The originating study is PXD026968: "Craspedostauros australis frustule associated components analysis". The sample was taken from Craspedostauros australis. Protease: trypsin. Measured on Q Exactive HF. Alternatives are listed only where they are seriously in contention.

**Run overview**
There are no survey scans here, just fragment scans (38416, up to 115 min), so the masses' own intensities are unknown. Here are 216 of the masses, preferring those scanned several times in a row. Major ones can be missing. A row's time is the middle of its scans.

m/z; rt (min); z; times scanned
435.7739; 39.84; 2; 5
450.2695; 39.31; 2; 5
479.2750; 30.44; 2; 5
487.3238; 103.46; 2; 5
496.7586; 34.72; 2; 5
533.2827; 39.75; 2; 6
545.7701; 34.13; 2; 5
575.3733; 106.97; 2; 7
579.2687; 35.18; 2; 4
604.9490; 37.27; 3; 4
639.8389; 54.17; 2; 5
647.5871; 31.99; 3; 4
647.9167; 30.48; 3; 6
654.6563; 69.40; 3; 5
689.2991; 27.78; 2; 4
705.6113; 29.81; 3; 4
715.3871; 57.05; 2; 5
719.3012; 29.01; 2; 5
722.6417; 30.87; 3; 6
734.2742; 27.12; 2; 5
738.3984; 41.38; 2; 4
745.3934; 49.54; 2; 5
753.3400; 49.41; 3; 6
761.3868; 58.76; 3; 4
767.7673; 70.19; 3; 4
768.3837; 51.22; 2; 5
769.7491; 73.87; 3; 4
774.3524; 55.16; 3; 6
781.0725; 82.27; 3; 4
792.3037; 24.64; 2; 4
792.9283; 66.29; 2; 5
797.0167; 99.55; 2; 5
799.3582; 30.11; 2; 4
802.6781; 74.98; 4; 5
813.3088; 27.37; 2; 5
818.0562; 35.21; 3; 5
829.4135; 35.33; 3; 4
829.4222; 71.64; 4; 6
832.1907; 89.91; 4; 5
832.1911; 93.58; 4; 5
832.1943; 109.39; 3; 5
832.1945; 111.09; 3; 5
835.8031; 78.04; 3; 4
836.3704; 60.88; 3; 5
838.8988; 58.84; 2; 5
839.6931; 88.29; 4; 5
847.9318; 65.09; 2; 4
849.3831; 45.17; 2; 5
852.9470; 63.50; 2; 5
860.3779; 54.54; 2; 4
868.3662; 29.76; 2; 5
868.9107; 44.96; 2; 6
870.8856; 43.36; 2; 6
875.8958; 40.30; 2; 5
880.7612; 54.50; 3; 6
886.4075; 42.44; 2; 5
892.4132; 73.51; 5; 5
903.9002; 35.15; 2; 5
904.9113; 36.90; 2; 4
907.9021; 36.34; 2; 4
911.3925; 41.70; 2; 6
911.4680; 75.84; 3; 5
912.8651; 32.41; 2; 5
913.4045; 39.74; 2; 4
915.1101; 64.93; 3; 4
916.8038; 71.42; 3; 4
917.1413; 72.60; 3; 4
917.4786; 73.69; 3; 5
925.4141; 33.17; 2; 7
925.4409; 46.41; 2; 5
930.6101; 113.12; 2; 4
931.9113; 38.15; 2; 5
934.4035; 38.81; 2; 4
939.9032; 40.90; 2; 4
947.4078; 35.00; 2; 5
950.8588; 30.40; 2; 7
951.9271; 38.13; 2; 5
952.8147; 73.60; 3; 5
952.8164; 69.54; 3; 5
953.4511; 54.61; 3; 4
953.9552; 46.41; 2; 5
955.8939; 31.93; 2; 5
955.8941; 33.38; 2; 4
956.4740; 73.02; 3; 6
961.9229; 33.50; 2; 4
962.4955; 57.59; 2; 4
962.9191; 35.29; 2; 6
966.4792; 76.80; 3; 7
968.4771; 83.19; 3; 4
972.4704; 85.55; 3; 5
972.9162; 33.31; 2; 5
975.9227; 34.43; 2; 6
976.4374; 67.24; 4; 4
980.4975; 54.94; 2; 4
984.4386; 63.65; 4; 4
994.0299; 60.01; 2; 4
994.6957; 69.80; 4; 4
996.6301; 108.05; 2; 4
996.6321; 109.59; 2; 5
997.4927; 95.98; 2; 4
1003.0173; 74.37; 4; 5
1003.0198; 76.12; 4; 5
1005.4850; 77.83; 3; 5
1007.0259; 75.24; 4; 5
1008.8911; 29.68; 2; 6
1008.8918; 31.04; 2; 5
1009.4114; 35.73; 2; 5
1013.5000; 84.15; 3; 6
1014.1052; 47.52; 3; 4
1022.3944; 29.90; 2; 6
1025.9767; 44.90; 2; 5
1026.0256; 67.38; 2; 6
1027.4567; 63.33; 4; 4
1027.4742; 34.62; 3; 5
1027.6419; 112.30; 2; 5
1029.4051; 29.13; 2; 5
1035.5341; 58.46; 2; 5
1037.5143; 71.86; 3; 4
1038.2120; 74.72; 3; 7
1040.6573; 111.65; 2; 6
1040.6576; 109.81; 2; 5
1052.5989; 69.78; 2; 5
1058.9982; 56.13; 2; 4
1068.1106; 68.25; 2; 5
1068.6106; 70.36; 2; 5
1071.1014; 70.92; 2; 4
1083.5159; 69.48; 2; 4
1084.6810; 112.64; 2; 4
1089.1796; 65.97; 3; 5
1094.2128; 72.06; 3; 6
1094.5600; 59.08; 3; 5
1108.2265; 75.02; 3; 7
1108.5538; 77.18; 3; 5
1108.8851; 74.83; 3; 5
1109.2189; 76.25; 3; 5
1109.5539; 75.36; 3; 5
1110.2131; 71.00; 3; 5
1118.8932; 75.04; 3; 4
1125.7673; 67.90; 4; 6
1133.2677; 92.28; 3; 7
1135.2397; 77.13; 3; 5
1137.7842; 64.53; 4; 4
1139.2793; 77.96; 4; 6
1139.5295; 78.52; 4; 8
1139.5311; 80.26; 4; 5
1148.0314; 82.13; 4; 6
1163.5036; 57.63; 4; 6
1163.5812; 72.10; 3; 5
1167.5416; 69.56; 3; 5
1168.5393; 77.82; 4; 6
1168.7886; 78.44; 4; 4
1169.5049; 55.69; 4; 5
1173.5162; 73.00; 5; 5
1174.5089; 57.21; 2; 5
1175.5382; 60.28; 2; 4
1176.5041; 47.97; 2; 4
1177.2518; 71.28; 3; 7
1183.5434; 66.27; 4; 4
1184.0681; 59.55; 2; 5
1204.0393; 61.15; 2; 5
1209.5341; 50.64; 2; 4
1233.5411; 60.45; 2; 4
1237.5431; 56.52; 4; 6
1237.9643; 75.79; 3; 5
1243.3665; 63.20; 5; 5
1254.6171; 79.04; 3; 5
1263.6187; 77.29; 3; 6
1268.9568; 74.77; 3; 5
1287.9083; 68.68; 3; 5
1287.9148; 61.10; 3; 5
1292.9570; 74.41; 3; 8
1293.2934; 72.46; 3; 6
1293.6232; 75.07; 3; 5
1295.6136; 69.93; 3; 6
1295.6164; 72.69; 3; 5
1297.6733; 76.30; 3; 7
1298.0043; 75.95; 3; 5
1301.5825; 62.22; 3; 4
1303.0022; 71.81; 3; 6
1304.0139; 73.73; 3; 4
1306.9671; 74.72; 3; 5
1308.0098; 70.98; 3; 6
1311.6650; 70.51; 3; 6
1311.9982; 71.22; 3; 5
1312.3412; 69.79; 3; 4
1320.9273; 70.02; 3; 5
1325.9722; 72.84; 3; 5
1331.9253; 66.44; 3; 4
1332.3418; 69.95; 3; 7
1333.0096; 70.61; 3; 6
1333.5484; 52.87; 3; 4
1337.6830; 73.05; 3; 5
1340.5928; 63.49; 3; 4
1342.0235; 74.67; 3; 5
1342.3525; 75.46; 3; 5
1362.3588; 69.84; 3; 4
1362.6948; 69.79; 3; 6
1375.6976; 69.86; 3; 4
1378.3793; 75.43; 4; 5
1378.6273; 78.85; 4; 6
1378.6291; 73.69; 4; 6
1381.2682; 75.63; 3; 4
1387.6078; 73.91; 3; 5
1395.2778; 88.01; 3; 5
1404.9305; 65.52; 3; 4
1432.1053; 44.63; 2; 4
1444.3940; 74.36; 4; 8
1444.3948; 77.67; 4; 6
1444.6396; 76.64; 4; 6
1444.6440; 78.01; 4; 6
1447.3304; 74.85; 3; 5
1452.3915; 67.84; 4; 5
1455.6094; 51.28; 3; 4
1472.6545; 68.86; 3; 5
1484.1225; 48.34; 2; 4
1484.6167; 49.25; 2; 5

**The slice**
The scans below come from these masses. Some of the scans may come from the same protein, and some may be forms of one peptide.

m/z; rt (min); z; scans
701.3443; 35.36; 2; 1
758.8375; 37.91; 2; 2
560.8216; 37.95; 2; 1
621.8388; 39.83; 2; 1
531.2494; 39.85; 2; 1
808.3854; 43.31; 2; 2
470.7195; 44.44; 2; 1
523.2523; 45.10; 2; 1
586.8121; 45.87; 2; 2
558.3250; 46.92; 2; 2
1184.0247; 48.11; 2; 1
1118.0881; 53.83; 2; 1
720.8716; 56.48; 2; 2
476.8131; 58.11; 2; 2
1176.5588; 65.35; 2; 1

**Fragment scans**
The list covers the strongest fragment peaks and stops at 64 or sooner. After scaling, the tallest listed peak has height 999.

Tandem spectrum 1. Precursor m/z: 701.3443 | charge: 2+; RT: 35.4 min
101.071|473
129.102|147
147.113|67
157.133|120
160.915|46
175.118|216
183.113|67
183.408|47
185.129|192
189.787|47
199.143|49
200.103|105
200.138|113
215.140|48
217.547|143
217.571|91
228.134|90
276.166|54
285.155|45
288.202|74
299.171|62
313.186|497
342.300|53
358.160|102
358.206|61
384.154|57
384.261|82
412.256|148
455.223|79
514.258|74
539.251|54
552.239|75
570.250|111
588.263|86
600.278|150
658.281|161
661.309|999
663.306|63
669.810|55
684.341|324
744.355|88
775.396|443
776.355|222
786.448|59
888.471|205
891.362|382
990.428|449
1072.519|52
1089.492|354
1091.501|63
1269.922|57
Likeliest peptide: LAQVVDDPQC[Carbamidomethyl]TR (very strong)
Source protein: protochlorophyllide reductase (CAUS1442_LOCUS6156, A0A7R9WSH0)
Labelled peaks: 175.118 y1, 276.166 y2, 661.309 y5, 891.362 y7, 990.428 y8, 1089.492 y9, 185.129 b2, 313.186 b3, 412.256 b4, 600.278 y10-H2O^2+, 157.133 a2, 384.261 a4, 199.143 int. VV, 200.103 int. AQ, 200.138 int. QV-CO, 228.134 int. QV, 299.171 int. AQV, 101.071 Imm-Q

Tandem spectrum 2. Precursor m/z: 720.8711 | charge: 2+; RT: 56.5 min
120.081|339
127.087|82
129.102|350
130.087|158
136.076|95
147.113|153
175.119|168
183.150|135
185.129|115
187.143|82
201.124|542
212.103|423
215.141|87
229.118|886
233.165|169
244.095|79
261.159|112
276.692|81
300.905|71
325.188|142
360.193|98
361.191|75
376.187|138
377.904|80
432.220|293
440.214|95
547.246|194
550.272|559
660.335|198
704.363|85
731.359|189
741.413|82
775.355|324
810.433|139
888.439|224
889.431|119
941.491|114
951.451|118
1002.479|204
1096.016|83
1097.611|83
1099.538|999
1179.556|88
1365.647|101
Likeliest peptide: DLLPNIDIDAGER (very strong)
Source protein: C2 domain-containing protein (CAUS1442_LOCUS1146, A0A7R9WM40)
Labelled peaks: 175.119 y1, 432.220 y4, 547.246 y5, 660.335 y6, 775.355 y7, 888.439 y8, 1002.479 y9, 1099.538 y10, 550.272 y10^2+, 229.118 b2, 201.124 a2, 212.103 int. PN, 244.095 int. DAG, 325.188 int. LPN, 440.214 int. PNID

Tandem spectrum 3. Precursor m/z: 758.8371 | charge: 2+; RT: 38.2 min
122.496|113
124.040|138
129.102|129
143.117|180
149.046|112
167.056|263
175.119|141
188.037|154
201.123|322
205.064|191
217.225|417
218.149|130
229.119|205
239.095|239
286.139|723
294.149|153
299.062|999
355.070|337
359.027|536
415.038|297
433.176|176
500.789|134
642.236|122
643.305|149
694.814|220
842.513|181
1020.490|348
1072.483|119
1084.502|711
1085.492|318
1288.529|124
Likeliest peptide: DIGM[Oxidation]PENSYTVM[Oxidation]K (moderate)
Source protein: protochlorophyllide reductase (CAUS1442_LOCUS6156, A0A7R9WSH0), if the peptide is right
Labelled peaks: 294.149 y2, 1084.502 y9, 229.119 b2, 286.139 b3, 433.176 b4, 129.102 y1-H2O, 201.123 a2

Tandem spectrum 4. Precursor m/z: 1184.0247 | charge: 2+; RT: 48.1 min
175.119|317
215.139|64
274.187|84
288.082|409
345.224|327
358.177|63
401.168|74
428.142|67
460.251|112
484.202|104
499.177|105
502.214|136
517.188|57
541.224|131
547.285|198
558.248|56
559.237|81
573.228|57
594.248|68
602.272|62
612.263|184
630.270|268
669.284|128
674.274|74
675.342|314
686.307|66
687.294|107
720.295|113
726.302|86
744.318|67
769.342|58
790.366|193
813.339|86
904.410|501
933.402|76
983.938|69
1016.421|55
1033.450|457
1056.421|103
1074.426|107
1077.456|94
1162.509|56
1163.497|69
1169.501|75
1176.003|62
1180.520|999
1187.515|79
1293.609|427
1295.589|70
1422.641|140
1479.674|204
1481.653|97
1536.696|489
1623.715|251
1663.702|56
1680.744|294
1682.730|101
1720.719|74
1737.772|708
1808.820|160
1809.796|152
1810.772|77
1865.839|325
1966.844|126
Likeliest peptide: DGDLTGAGGSGGEIFENDQSDAVR (very strong)
Source protein: protochlorophyllide reductase (CAUS1442_LOCUS6156, A0A7R9WSH0)
Labelled peaks: 175.119 y1, 274.187 y2, 345.224 y3, 460.251 y4, 547.285 y5, 675.342 y6, 790.366 y7, 904.410 y8, 1033.450 y9, 1180.520 y10, 1293.609 y11, 1422.641 y12, 1479.674 y13, 1536.696 y14, 1623.715 y15, 1680.744 y16, 1737.772 y17, 1808.820 y18, 1865.839 y19, 933.402 y19^2+, 1966.844 y20, 983.938 y20^2+, 288.082 b3, 401.168 b4, 502.214 b5, 559.237 b6, 630.270 b7, 687.294 b8, 744.318 b9, 1074.426 b13, 1187.515 b14, 1016.421 y9-NH3, 1162.509 y10-H2O, 1163.497 y10-NH3, 1663.702 y16-NH3, 1720.719 y17-NH3, 484.202 b5-H2O, 541.224 b6-H2O, 612.263 b7-H2O, 669.284 b8-H2O, 726.302 b9-H2O, 813.339 b10-H2O, 1056.421 b13-H2O, 1169.501 b14-H2O, 215.139 int. LT

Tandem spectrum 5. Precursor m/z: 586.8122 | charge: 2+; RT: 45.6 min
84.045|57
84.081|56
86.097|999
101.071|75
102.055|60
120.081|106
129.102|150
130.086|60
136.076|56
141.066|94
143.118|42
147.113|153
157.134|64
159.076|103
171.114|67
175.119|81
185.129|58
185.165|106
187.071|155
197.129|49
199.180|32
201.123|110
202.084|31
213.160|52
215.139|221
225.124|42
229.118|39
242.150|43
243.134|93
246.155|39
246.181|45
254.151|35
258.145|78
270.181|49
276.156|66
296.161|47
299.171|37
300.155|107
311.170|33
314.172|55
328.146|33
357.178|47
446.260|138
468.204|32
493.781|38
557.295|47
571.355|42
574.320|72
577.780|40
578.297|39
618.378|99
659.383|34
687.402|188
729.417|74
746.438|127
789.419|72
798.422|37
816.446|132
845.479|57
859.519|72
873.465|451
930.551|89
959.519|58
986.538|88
Likeliest peptide: ADLGELQGLEK (very strong)
Source protein: protochlorophyllide reductase (CAUS1442_LOCUS6156, A0A7R9WSH0)
Labelled peaks: 147.113 y1, 276.156 y2, 446.260 y4, 574.320 y5, 687.402 y6, 816.446 y7, 873.465 y8, 493.781 y9^2+, 187.071 b2, 300.155 b3, 357.178 b4, 129.102 y1-H2O, 130.086 y1-NH3, 258.145 y2-H2O, 557.295 y5-NH3, 468.204 b5-H2O, 159.076 a2, 578.297 p-NH3^2+, 143.118 int. LG-CO, 171.114 int. LG, 201.123 int. DL-CO, 215.139 int. EL-CO, 225.124 int. EL-H2O, 229.118 int. DL, 242.150 int. LQ, 243.134 int. EL, 299.171 int. LQG, 84.045 Imm-E-H2O, 84.081 Imm-K-NH3, 86.097 Imm-L/I, 101.071 Imm-Q, 102.055 Imm-E

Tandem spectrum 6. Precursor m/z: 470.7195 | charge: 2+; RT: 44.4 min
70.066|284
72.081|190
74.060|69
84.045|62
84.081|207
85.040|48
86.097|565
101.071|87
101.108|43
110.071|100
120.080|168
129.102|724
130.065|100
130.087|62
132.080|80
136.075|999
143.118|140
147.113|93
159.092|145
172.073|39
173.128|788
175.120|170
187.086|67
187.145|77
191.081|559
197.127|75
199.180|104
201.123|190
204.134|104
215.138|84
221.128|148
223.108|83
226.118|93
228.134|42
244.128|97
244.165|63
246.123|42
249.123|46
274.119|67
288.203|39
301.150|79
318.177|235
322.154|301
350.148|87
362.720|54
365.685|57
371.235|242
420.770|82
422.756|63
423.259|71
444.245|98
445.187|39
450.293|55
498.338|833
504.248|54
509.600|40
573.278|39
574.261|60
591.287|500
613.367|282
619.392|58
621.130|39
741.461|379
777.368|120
Likeliest peptide: YWSWNGK (strong)
Source protein: protochlorophyllide reductase (CAUS1442_LOCUS6156, A0A7R9WSH0)
Labelled peaks: 147.113 y1, 204.134 y2, 318.177 y3, 591.287 y5, 777.368 y6, 350.148 b2, 129.102 y1-H2O, 130.087 y1-NH3, 301.150 y3-NH3, 573.278 y5-H2O, 574.261 y5-NH3, 322.154 a2, 84.081 Imm-K-NH3, 101.108 Imm-K, 136.075 Imm-Y, 159.092 Imm-W

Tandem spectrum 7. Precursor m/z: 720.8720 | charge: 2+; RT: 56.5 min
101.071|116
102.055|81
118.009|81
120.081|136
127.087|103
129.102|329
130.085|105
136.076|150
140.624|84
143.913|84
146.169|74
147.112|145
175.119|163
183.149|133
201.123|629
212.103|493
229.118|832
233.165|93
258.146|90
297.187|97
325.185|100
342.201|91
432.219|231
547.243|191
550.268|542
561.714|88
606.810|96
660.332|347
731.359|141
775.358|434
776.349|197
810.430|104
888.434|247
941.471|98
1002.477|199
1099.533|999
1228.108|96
Same precursor as scan 2 and at about the same time. Recurring here: that scan's y4, y5, y6, y7, y8, y9, y10 and y10^2+.
Likeliest peptide: DLLPNIDIDAGER (very strong)
Source protein: C2 domain-containing protein (CAUS1442_LOCUS1146, A0A7R9WM40)
Labelled peaks: 175.119 y1, 432.219 y4, 547.243 y5, 660.332 y6, 775.358 y7, 888.434 y8, 1002.477 y9, 1099.533 y10, 550.268 y10^2+, 606.810 y11^2+, 229.118 b2, 342.201 b3, 201.123 a2, 212.103 int. PN, 325.185 int. LPN, 102.055 Imm-E

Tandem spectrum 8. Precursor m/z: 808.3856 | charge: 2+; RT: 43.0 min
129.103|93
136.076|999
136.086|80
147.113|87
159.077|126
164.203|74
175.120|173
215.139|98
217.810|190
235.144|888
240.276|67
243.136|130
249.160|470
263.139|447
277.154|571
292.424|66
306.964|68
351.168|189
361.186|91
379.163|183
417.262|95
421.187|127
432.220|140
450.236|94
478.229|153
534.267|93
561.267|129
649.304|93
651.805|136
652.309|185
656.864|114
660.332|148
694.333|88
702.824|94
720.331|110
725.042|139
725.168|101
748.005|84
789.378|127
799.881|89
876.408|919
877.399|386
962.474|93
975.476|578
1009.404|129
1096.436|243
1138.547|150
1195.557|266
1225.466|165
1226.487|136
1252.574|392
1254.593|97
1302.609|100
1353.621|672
Likeliest peptide: YVTGGYVSEVEAGER (very strong)
Source protein: protochlorophyllide reductase (CAUS1442_LOCUS6156, A0A7R9WSH0)
Labelled peaks: 175.120 y1, 361.186 y3, 432.220 y4, 561.267 y5, 660.332 y6, 789.378 y7, 876.408 y8, 975.476 y9, 1138.547 y10, 1195.557 y11, 1252.574 y12, 1353.621 y13, 263.139 b2, 478.229 b5, 235.144 a2, 450.236 a5, 799.881 p-NH3^2+, 159.077 int. TG, 379.163 int. TGGY, 136.076 Imm-Y

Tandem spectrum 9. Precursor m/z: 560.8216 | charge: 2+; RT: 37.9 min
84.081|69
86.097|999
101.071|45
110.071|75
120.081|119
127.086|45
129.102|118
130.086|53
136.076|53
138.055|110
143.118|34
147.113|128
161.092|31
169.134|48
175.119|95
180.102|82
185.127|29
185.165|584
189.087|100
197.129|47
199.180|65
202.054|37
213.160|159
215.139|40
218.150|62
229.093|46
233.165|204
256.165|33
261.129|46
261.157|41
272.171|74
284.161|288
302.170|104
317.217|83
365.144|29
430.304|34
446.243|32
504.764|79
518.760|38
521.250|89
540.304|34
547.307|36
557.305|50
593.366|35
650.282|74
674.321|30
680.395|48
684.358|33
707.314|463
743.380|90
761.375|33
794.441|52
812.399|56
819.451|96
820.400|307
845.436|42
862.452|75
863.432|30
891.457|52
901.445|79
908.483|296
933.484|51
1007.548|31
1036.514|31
Likeliest peptide: LVNNSYIVAK (very strong)
Source protein: Peptidase M41 domain-containing protein (CAUS1442_LOCUS3137, A0A7R9WR87)
Labelled peaks: 147.113 y1, 218.150 y2, 317.217 y3, 430.304 y4, 593.366 y5, 680.395 y6, 794.441 y7, 908.483 y8, 1007.548 y9, 213.160 b2, 129.102 y1-H2O, 130.086 y1-NH3, 891.457 y8-NH3, 674.321 b6-NH3, 185.165 a2, 229.093 int. NN, 365.144 int. NSY, 84.081 Imm-K-NH3, 86.097 Imm-L/I, 136.076 Imm-Y

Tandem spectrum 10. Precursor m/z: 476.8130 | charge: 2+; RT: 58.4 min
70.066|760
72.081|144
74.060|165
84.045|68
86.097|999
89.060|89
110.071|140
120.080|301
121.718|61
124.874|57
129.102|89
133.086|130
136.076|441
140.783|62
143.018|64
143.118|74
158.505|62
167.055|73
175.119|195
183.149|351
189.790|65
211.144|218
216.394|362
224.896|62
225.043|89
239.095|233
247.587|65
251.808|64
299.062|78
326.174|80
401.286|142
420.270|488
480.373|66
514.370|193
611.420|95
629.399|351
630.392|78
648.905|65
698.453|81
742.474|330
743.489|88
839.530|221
Likeliest peptide: IPLDLILR (strong)
Source protein: C2 domain-containing protein (CAUS1442_LOCUS1146, A0A7R9WM40)
Labelled peaks: 175.119 y1, 401.286 y3, 514.370 y4, 629.399 y5, 742.474 y6, 839.530 y7, 420.270 y7^2+, 211.144 b2, 183.149 a2, 70.066 Imm-P, 86.097 Imm-L/I

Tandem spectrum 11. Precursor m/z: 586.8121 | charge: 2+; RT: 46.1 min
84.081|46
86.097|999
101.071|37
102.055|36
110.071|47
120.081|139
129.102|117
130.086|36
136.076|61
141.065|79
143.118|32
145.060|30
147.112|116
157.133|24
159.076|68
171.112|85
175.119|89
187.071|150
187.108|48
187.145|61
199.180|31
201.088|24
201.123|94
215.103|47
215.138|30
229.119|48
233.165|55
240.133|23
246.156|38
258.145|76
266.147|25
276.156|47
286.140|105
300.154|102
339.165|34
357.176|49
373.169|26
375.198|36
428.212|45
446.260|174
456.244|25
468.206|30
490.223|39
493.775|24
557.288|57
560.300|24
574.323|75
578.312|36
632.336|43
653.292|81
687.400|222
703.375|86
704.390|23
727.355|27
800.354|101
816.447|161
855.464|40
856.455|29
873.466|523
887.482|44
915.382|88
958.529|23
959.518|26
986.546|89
Same precursor as scan 5. Shared peaks include scan 5's y1, y2, y4, y5, y6, y7, y8 and y9^2+.
Likeliest peptide: ADLGELQGLEK (very strong)
Source protein: protochlorophyllide reductase (CAUS1442_LOCUS6156, A0A7R9WSH0)
Labelled peaks: 147.112 y1, 276.156 y2, 446.260 y4, 574.323 y5, 687.400 y6, 816.447 y7, 873.466 y8, 986.546 y9, 493.775 y9^2+, 187.071 b2, 300.154 b3, 357.176 b4, 727.355 b7, 129.102 y1-H2O, 130.086 y1-NH3, 258.145 y2-H2O, 557.288 y5-NH3, 855.464 y8-H2O, 339.165 b4-H2O, 468.206 b5-H2O, 159.076 a2, 143.118 int. LG-CO, 171.112 int. LG, 201.123 int. DL-CO, 229.119 int. DL, 286.140 int. DLG, 428.212 int. GELQ, 84.081 Imm-K-NH3, 86.097 Imm-L/I, 101.071 Imm-Q, 102.055 Imm-E

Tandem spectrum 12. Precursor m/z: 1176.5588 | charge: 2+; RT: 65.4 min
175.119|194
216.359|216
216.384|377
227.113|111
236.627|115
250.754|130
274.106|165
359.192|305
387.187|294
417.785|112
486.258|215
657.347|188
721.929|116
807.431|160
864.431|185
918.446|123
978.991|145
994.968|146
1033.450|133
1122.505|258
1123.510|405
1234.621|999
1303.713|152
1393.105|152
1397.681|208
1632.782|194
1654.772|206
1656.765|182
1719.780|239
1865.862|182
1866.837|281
Likeliest peptide: DTGIVFSSM[Oxidation]YPGC[Carbamidomethyl]IAETALFR at M+1 (strong)
Source protein: protochlorophyllide reductase (CAUS1442_LOCUS6156, A0A7R9WSH0)
Labelled peaks: 175.119 y1, 807.431 y7, 1234.621 y11, 1397.681 y12, 1865.862 y16, 274.106 b3, 387.187 b4, 486.258 b5, 359.192 a4

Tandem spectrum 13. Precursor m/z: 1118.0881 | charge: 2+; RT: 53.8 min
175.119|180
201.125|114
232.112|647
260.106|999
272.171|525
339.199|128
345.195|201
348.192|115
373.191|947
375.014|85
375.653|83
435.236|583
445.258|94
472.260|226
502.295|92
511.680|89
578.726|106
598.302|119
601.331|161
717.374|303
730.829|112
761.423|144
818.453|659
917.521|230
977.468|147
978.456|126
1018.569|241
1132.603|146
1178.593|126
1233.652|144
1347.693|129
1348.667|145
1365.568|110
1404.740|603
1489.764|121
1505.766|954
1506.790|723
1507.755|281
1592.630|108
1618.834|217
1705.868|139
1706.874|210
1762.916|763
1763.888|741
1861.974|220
Likeliest peptide: C[Carbamidomethyl]VIVGSITGNTNTVGGGLVYPR at M+1 (very strong)
Source protein: protochlorophyllide reductase (CAUS1442_LOCUS6156, A0A7R9WSH0)
Labelled peaks: 175.119 y1, 272.171 y2, 435.236 y3, 761.423 y7, 818.453 y8, 917.521 y9, 1018.569 y10, 1132.603 y11, 1233.652 y12, 1347.693 y13, 1404.740 y14, 1505.766 y15, 1618.834 y16, 1705.868 y17, 1762.916 y18, 1861.974 y19, 260.106 b2, 373.191 b3, 472.260 b4, 598.302 b6-H2O, 232.112 a2, 345.195 a3, 201.125 int. SI, 1706.874 y17 isotope

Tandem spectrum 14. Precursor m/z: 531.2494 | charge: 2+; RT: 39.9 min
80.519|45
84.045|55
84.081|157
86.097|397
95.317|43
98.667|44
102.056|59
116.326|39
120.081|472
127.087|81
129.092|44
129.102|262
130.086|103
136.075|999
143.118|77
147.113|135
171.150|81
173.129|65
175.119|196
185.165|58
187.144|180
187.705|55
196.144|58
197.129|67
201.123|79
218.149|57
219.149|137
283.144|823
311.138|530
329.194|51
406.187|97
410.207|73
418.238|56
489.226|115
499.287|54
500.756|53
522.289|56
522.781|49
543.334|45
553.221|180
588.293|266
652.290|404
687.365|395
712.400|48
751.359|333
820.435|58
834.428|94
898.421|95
Likeliest peptide: YFVVM[Oxidation]AC[Carbamidomethyl]R (very strong)
Source protein: protochlorophyllide reductase (CAUS1442_LOCUS6156, A0A7R9WSH0)
Labelled peaks: 175.119 y1, 406.187 y3, 553.221 y4, 652.290 y5, 751.359 y6, 898.421 y7, 311.138 b2, 410.207 b3, 489.226 y4-CH4SO, 588.293 y5-CH4SO, 687.365 y6-CH4SO, 834.428 y7-CH4SO, 283.144 a2, 120.081 Imm-F, 136.075 Imm-Y

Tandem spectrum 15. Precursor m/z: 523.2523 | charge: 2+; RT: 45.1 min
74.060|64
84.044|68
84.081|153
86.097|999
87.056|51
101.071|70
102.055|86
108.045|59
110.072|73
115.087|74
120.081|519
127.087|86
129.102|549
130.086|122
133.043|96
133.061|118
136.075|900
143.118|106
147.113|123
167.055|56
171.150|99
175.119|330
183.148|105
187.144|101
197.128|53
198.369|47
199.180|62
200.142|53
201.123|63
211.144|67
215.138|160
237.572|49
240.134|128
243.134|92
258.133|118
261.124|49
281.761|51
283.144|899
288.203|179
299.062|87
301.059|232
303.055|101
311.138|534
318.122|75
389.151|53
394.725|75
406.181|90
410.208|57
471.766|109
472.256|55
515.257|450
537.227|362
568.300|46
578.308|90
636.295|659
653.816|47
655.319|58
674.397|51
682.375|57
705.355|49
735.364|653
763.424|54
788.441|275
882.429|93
Compared with scan 14, the neutral mass is about 15.99 Da lighter. The peaks in common include that scan's b2, b3, y1 and y3. Shifted by that mass: scan 14's y4 to 537.227, y5 to 636.295, y6 to 735.364, y7 to 882.429.
Likeliest peptide: YFVVMAC[Carbamidomethyl]R (very strong)
Source protein: protochlorophyllide reductase (CAUS1442_LOCUS6156, A0A7R9WSH0)
Labelled peaks: 175.119 y1, 406.181 y3, 537.227 y4, 636.295 y5, 735.364 y6, 882.429 y7, 311.138 b2, 410.208 b3, 318.122 y2-NH3, 283.144 a2, 120.081 Imm-F, 133.043 Imm-C(cam), 136.075 Imm-Y

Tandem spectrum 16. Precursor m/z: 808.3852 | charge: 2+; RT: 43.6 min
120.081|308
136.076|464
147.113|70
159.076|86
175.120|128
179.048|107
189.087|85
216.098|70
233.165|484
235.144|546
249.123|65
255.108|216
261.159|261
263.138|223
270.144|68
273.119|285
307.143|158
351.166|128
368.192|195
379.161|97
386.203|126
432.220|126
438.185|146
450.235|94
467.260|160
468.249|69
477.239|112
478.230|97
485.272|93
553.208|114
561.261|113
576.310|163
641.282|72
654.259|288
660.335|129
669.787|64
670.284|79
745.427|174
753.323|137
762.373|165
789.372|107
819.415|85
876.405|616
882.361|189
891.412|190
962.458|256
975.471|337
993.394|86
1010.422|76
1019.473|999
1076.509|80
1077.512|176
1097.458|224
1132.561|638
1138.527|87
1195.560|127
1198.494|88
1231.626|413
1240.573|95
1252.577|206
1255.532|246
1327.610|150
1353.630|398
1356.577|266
Same precursor as scan 8. Recurring here: scan 8's y6, y7, y8, y9, y10, y11, y12 and y13.
Likeliest peptide: YVTGGYVSEVEAGER (very strong)
Source protein: protochlorophyllide reductase (CAUS1442_LOCUS6156, A0A7R9WSH0)
Labelled peaks: 175.120 y1, 432.220 y4, 561.261 y5, 660.335 y6, 789.372 y7, 876.405 y8, 975.471 y9, 1138.527 y10, 1195.560 y11, 1252.577 y12, 1353.630 y13, 263.138 b2, 478.230 b5, 235.144 a2, 450.235 a5, 216.098 int. TGG, 379.161 int. TGGY, 136.076 Imm-Y

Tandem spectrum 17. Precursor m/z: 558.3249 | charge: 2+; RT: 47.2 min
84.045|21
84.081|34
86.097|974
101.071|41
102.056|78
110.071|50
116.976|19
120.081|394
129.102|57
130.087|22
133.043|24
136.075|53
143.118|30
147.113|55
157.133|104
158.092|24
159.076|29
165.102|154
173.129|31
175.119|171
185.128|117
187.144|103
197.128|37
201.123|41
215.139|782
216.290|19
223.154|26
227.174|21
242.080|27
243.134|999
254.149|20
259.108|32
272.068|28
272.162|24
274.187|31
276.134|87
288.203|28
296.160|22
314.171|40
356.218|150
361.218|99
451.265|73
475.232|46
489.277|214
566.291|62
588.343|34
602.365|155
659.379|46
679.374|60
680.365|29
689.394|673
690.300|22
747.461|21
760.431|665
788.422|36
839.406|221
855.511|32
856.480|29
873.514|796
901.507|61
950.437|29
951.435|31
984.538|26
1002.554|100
Likeliest peptide: LELASLQSVR (very strong)
Source protein: protochlorophyllide reductase (CAUS1442_LOCUS6156, A0A7R9WSH0)
Labelled peaks: 175.119 y1, 274.187 y2, 361.218 y3, 489.277 y4, 602.365 y5, 689.394 y6, 760.431 y7, 873.514 y8, 1002.554 y9, 243.134 b2, 356.218 b3, 158.092 y1-NH3, 855.511 y8-H2O, 856.480 y8-NH3, 984.538 y9-H2O, 215.139 a2, 157.133 int. LA-CO, 159.076 int. AS, 173.129 int. SL-CO, 185.128 int. LA, 201.123 int. SL, 254.149 int. LAS-H2O, 272.162 int. LAS, 296.160 int. ELA-H2O, 314.171 int. ELA, 84.045 Imm-E-H2O, 86.097 Imm-L/I, 101.071 Imm-Q, 102.056 Imm-E

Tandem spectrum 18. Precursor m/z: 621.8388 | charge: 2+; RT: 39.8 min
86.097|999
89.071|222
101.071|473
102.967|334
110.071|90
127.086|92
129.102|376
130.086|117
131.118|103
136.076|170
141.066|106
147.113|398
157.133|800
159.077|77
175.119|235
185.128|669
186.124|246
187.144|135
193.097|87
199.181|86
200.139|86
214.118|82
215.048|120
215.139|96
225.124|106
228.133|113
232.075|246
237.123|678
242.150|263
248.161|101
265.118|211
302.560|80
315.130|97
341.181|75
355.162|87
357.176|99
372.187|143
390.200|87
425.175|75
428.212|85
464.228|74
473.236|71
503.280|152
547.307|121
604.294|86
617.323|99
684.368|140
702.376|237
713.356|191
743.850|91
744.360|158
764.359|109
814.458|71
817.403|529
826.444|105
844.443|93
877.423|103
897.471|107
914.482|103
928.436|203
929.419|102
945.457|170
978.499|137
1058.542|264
Likeliest peptide: AILQDAQLQDK (very strong)
Source protein: protochlorophyllide reductase (CAUS1442_LOCUS6156, A0A7R9WSH0)
Labelled peaks: 147.113 y1, 390.200 y3, 503.280 y4, 702.376 y6, 817.403 y7, 945.457 y8, 473.236 y8^2+, 1058.542 y9, 185.128 b2, 129.102 y1-H2O, 130.086 y1-NH3, 372.187 y3-H2O, 684.368 y6-H2O, 928.436 y8-NH3, 464.228 y8-H2O^2+, 157.133 a2, 242.150 int. LQ, 315.130 int. QDA, 357.176 int. LQD, 428.212 int. LQDA, 86.097 Imm-L/I, 101.071 Imm-Q

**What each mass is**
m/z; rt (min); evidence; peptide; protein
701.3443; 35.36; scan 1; LAQVVDDPQC[Carbamidomethyl]TR; protochlorophyllide reductase (A0A7R9WSH0)
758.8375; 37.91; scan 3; DIGM[Oxidation]PENSYTVM[Oxidation]K (uncertain); protochlorophyllide reductase (A0A7R9WSH0), if the peptide is right
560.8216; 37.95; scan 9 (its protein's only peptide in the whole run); LVNNSYIVAK; Peptidase M41 domain-containing protein (A0A7R9WR87) (rests on one peptide)
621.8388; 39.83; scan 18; AILQDAQLQDK; protochlorophyllide reductase (A0A7R9WSH0)
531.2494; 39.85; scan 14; YFVVM[Oxidation]AC[Carbamidomethyl]R; protochlorophyllide reductase (A0A7R9WSH0)
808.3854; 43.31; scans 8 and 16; YVTGGYVSEVEAGER; protochlorophyllide reductase (A0A7R9WSH0)
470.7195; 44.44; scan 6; YWSWNGK; protochlorophyllide reductase (A0A7R9WSH0)
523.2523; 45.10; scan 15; YFVVMAC[Carbamidomethyl]R; protochlorophyllide reductase (A0A7R9WSH0)
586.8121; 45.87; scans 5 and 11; ADLGELQGLEK; protochlorophyllide reductase (A0A7R9WSH0)
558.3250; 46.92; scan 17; LELASLQSVR; protochlorophyllide reductase (A0A7R9WSH0)
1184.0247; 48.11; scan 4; DGDLTGAGGSGGEIFENDQSDAVR; protochlorophyllide reductase (A0A7R9WSH0)
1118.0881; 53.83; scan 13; C[Carbamidomethyl]VIVGSITGNTNTVGGGLVYPR at M+1; protochlorophyllide reductase (A0A7R9WSH0)
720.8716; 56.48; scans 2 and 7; DLLPNIDIDAGER; C2 domain-containing protein (A0A7R9WM40)
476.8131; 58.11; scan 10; IPLDLILR; C2 domain-containing protein (A0A7R9WM40)
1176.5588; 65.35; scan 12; DTGIVFSSM[Oxidation]YPGC[Carbamidomethyl]IAETALFR at M+1; protochlorophyllide reductase (A0A7R9WSH0)

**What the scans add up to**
- Scans 1, 4, 5, 6, 8, 11, 12, 13, 14, 15, 16, 17 and 18: 10 peptides of protochlorophyllide reductase (CAUS1442_LOCUS6156, A0A7R9WSH0). These scans cover residues 50-60, 107-114, 138-147, 216-248, 289-309, 325-351, 355-361 and 371-394 of its 426 residues. Scan 3 may belong here too.
- Scans 2, 7 and 10: 2 peptides of C2 domain-containing protein (CAUS1442_LOCUS1146, A0A7R9WM40). These scans cover residues 69-76 and 348-360 of its 599 residues.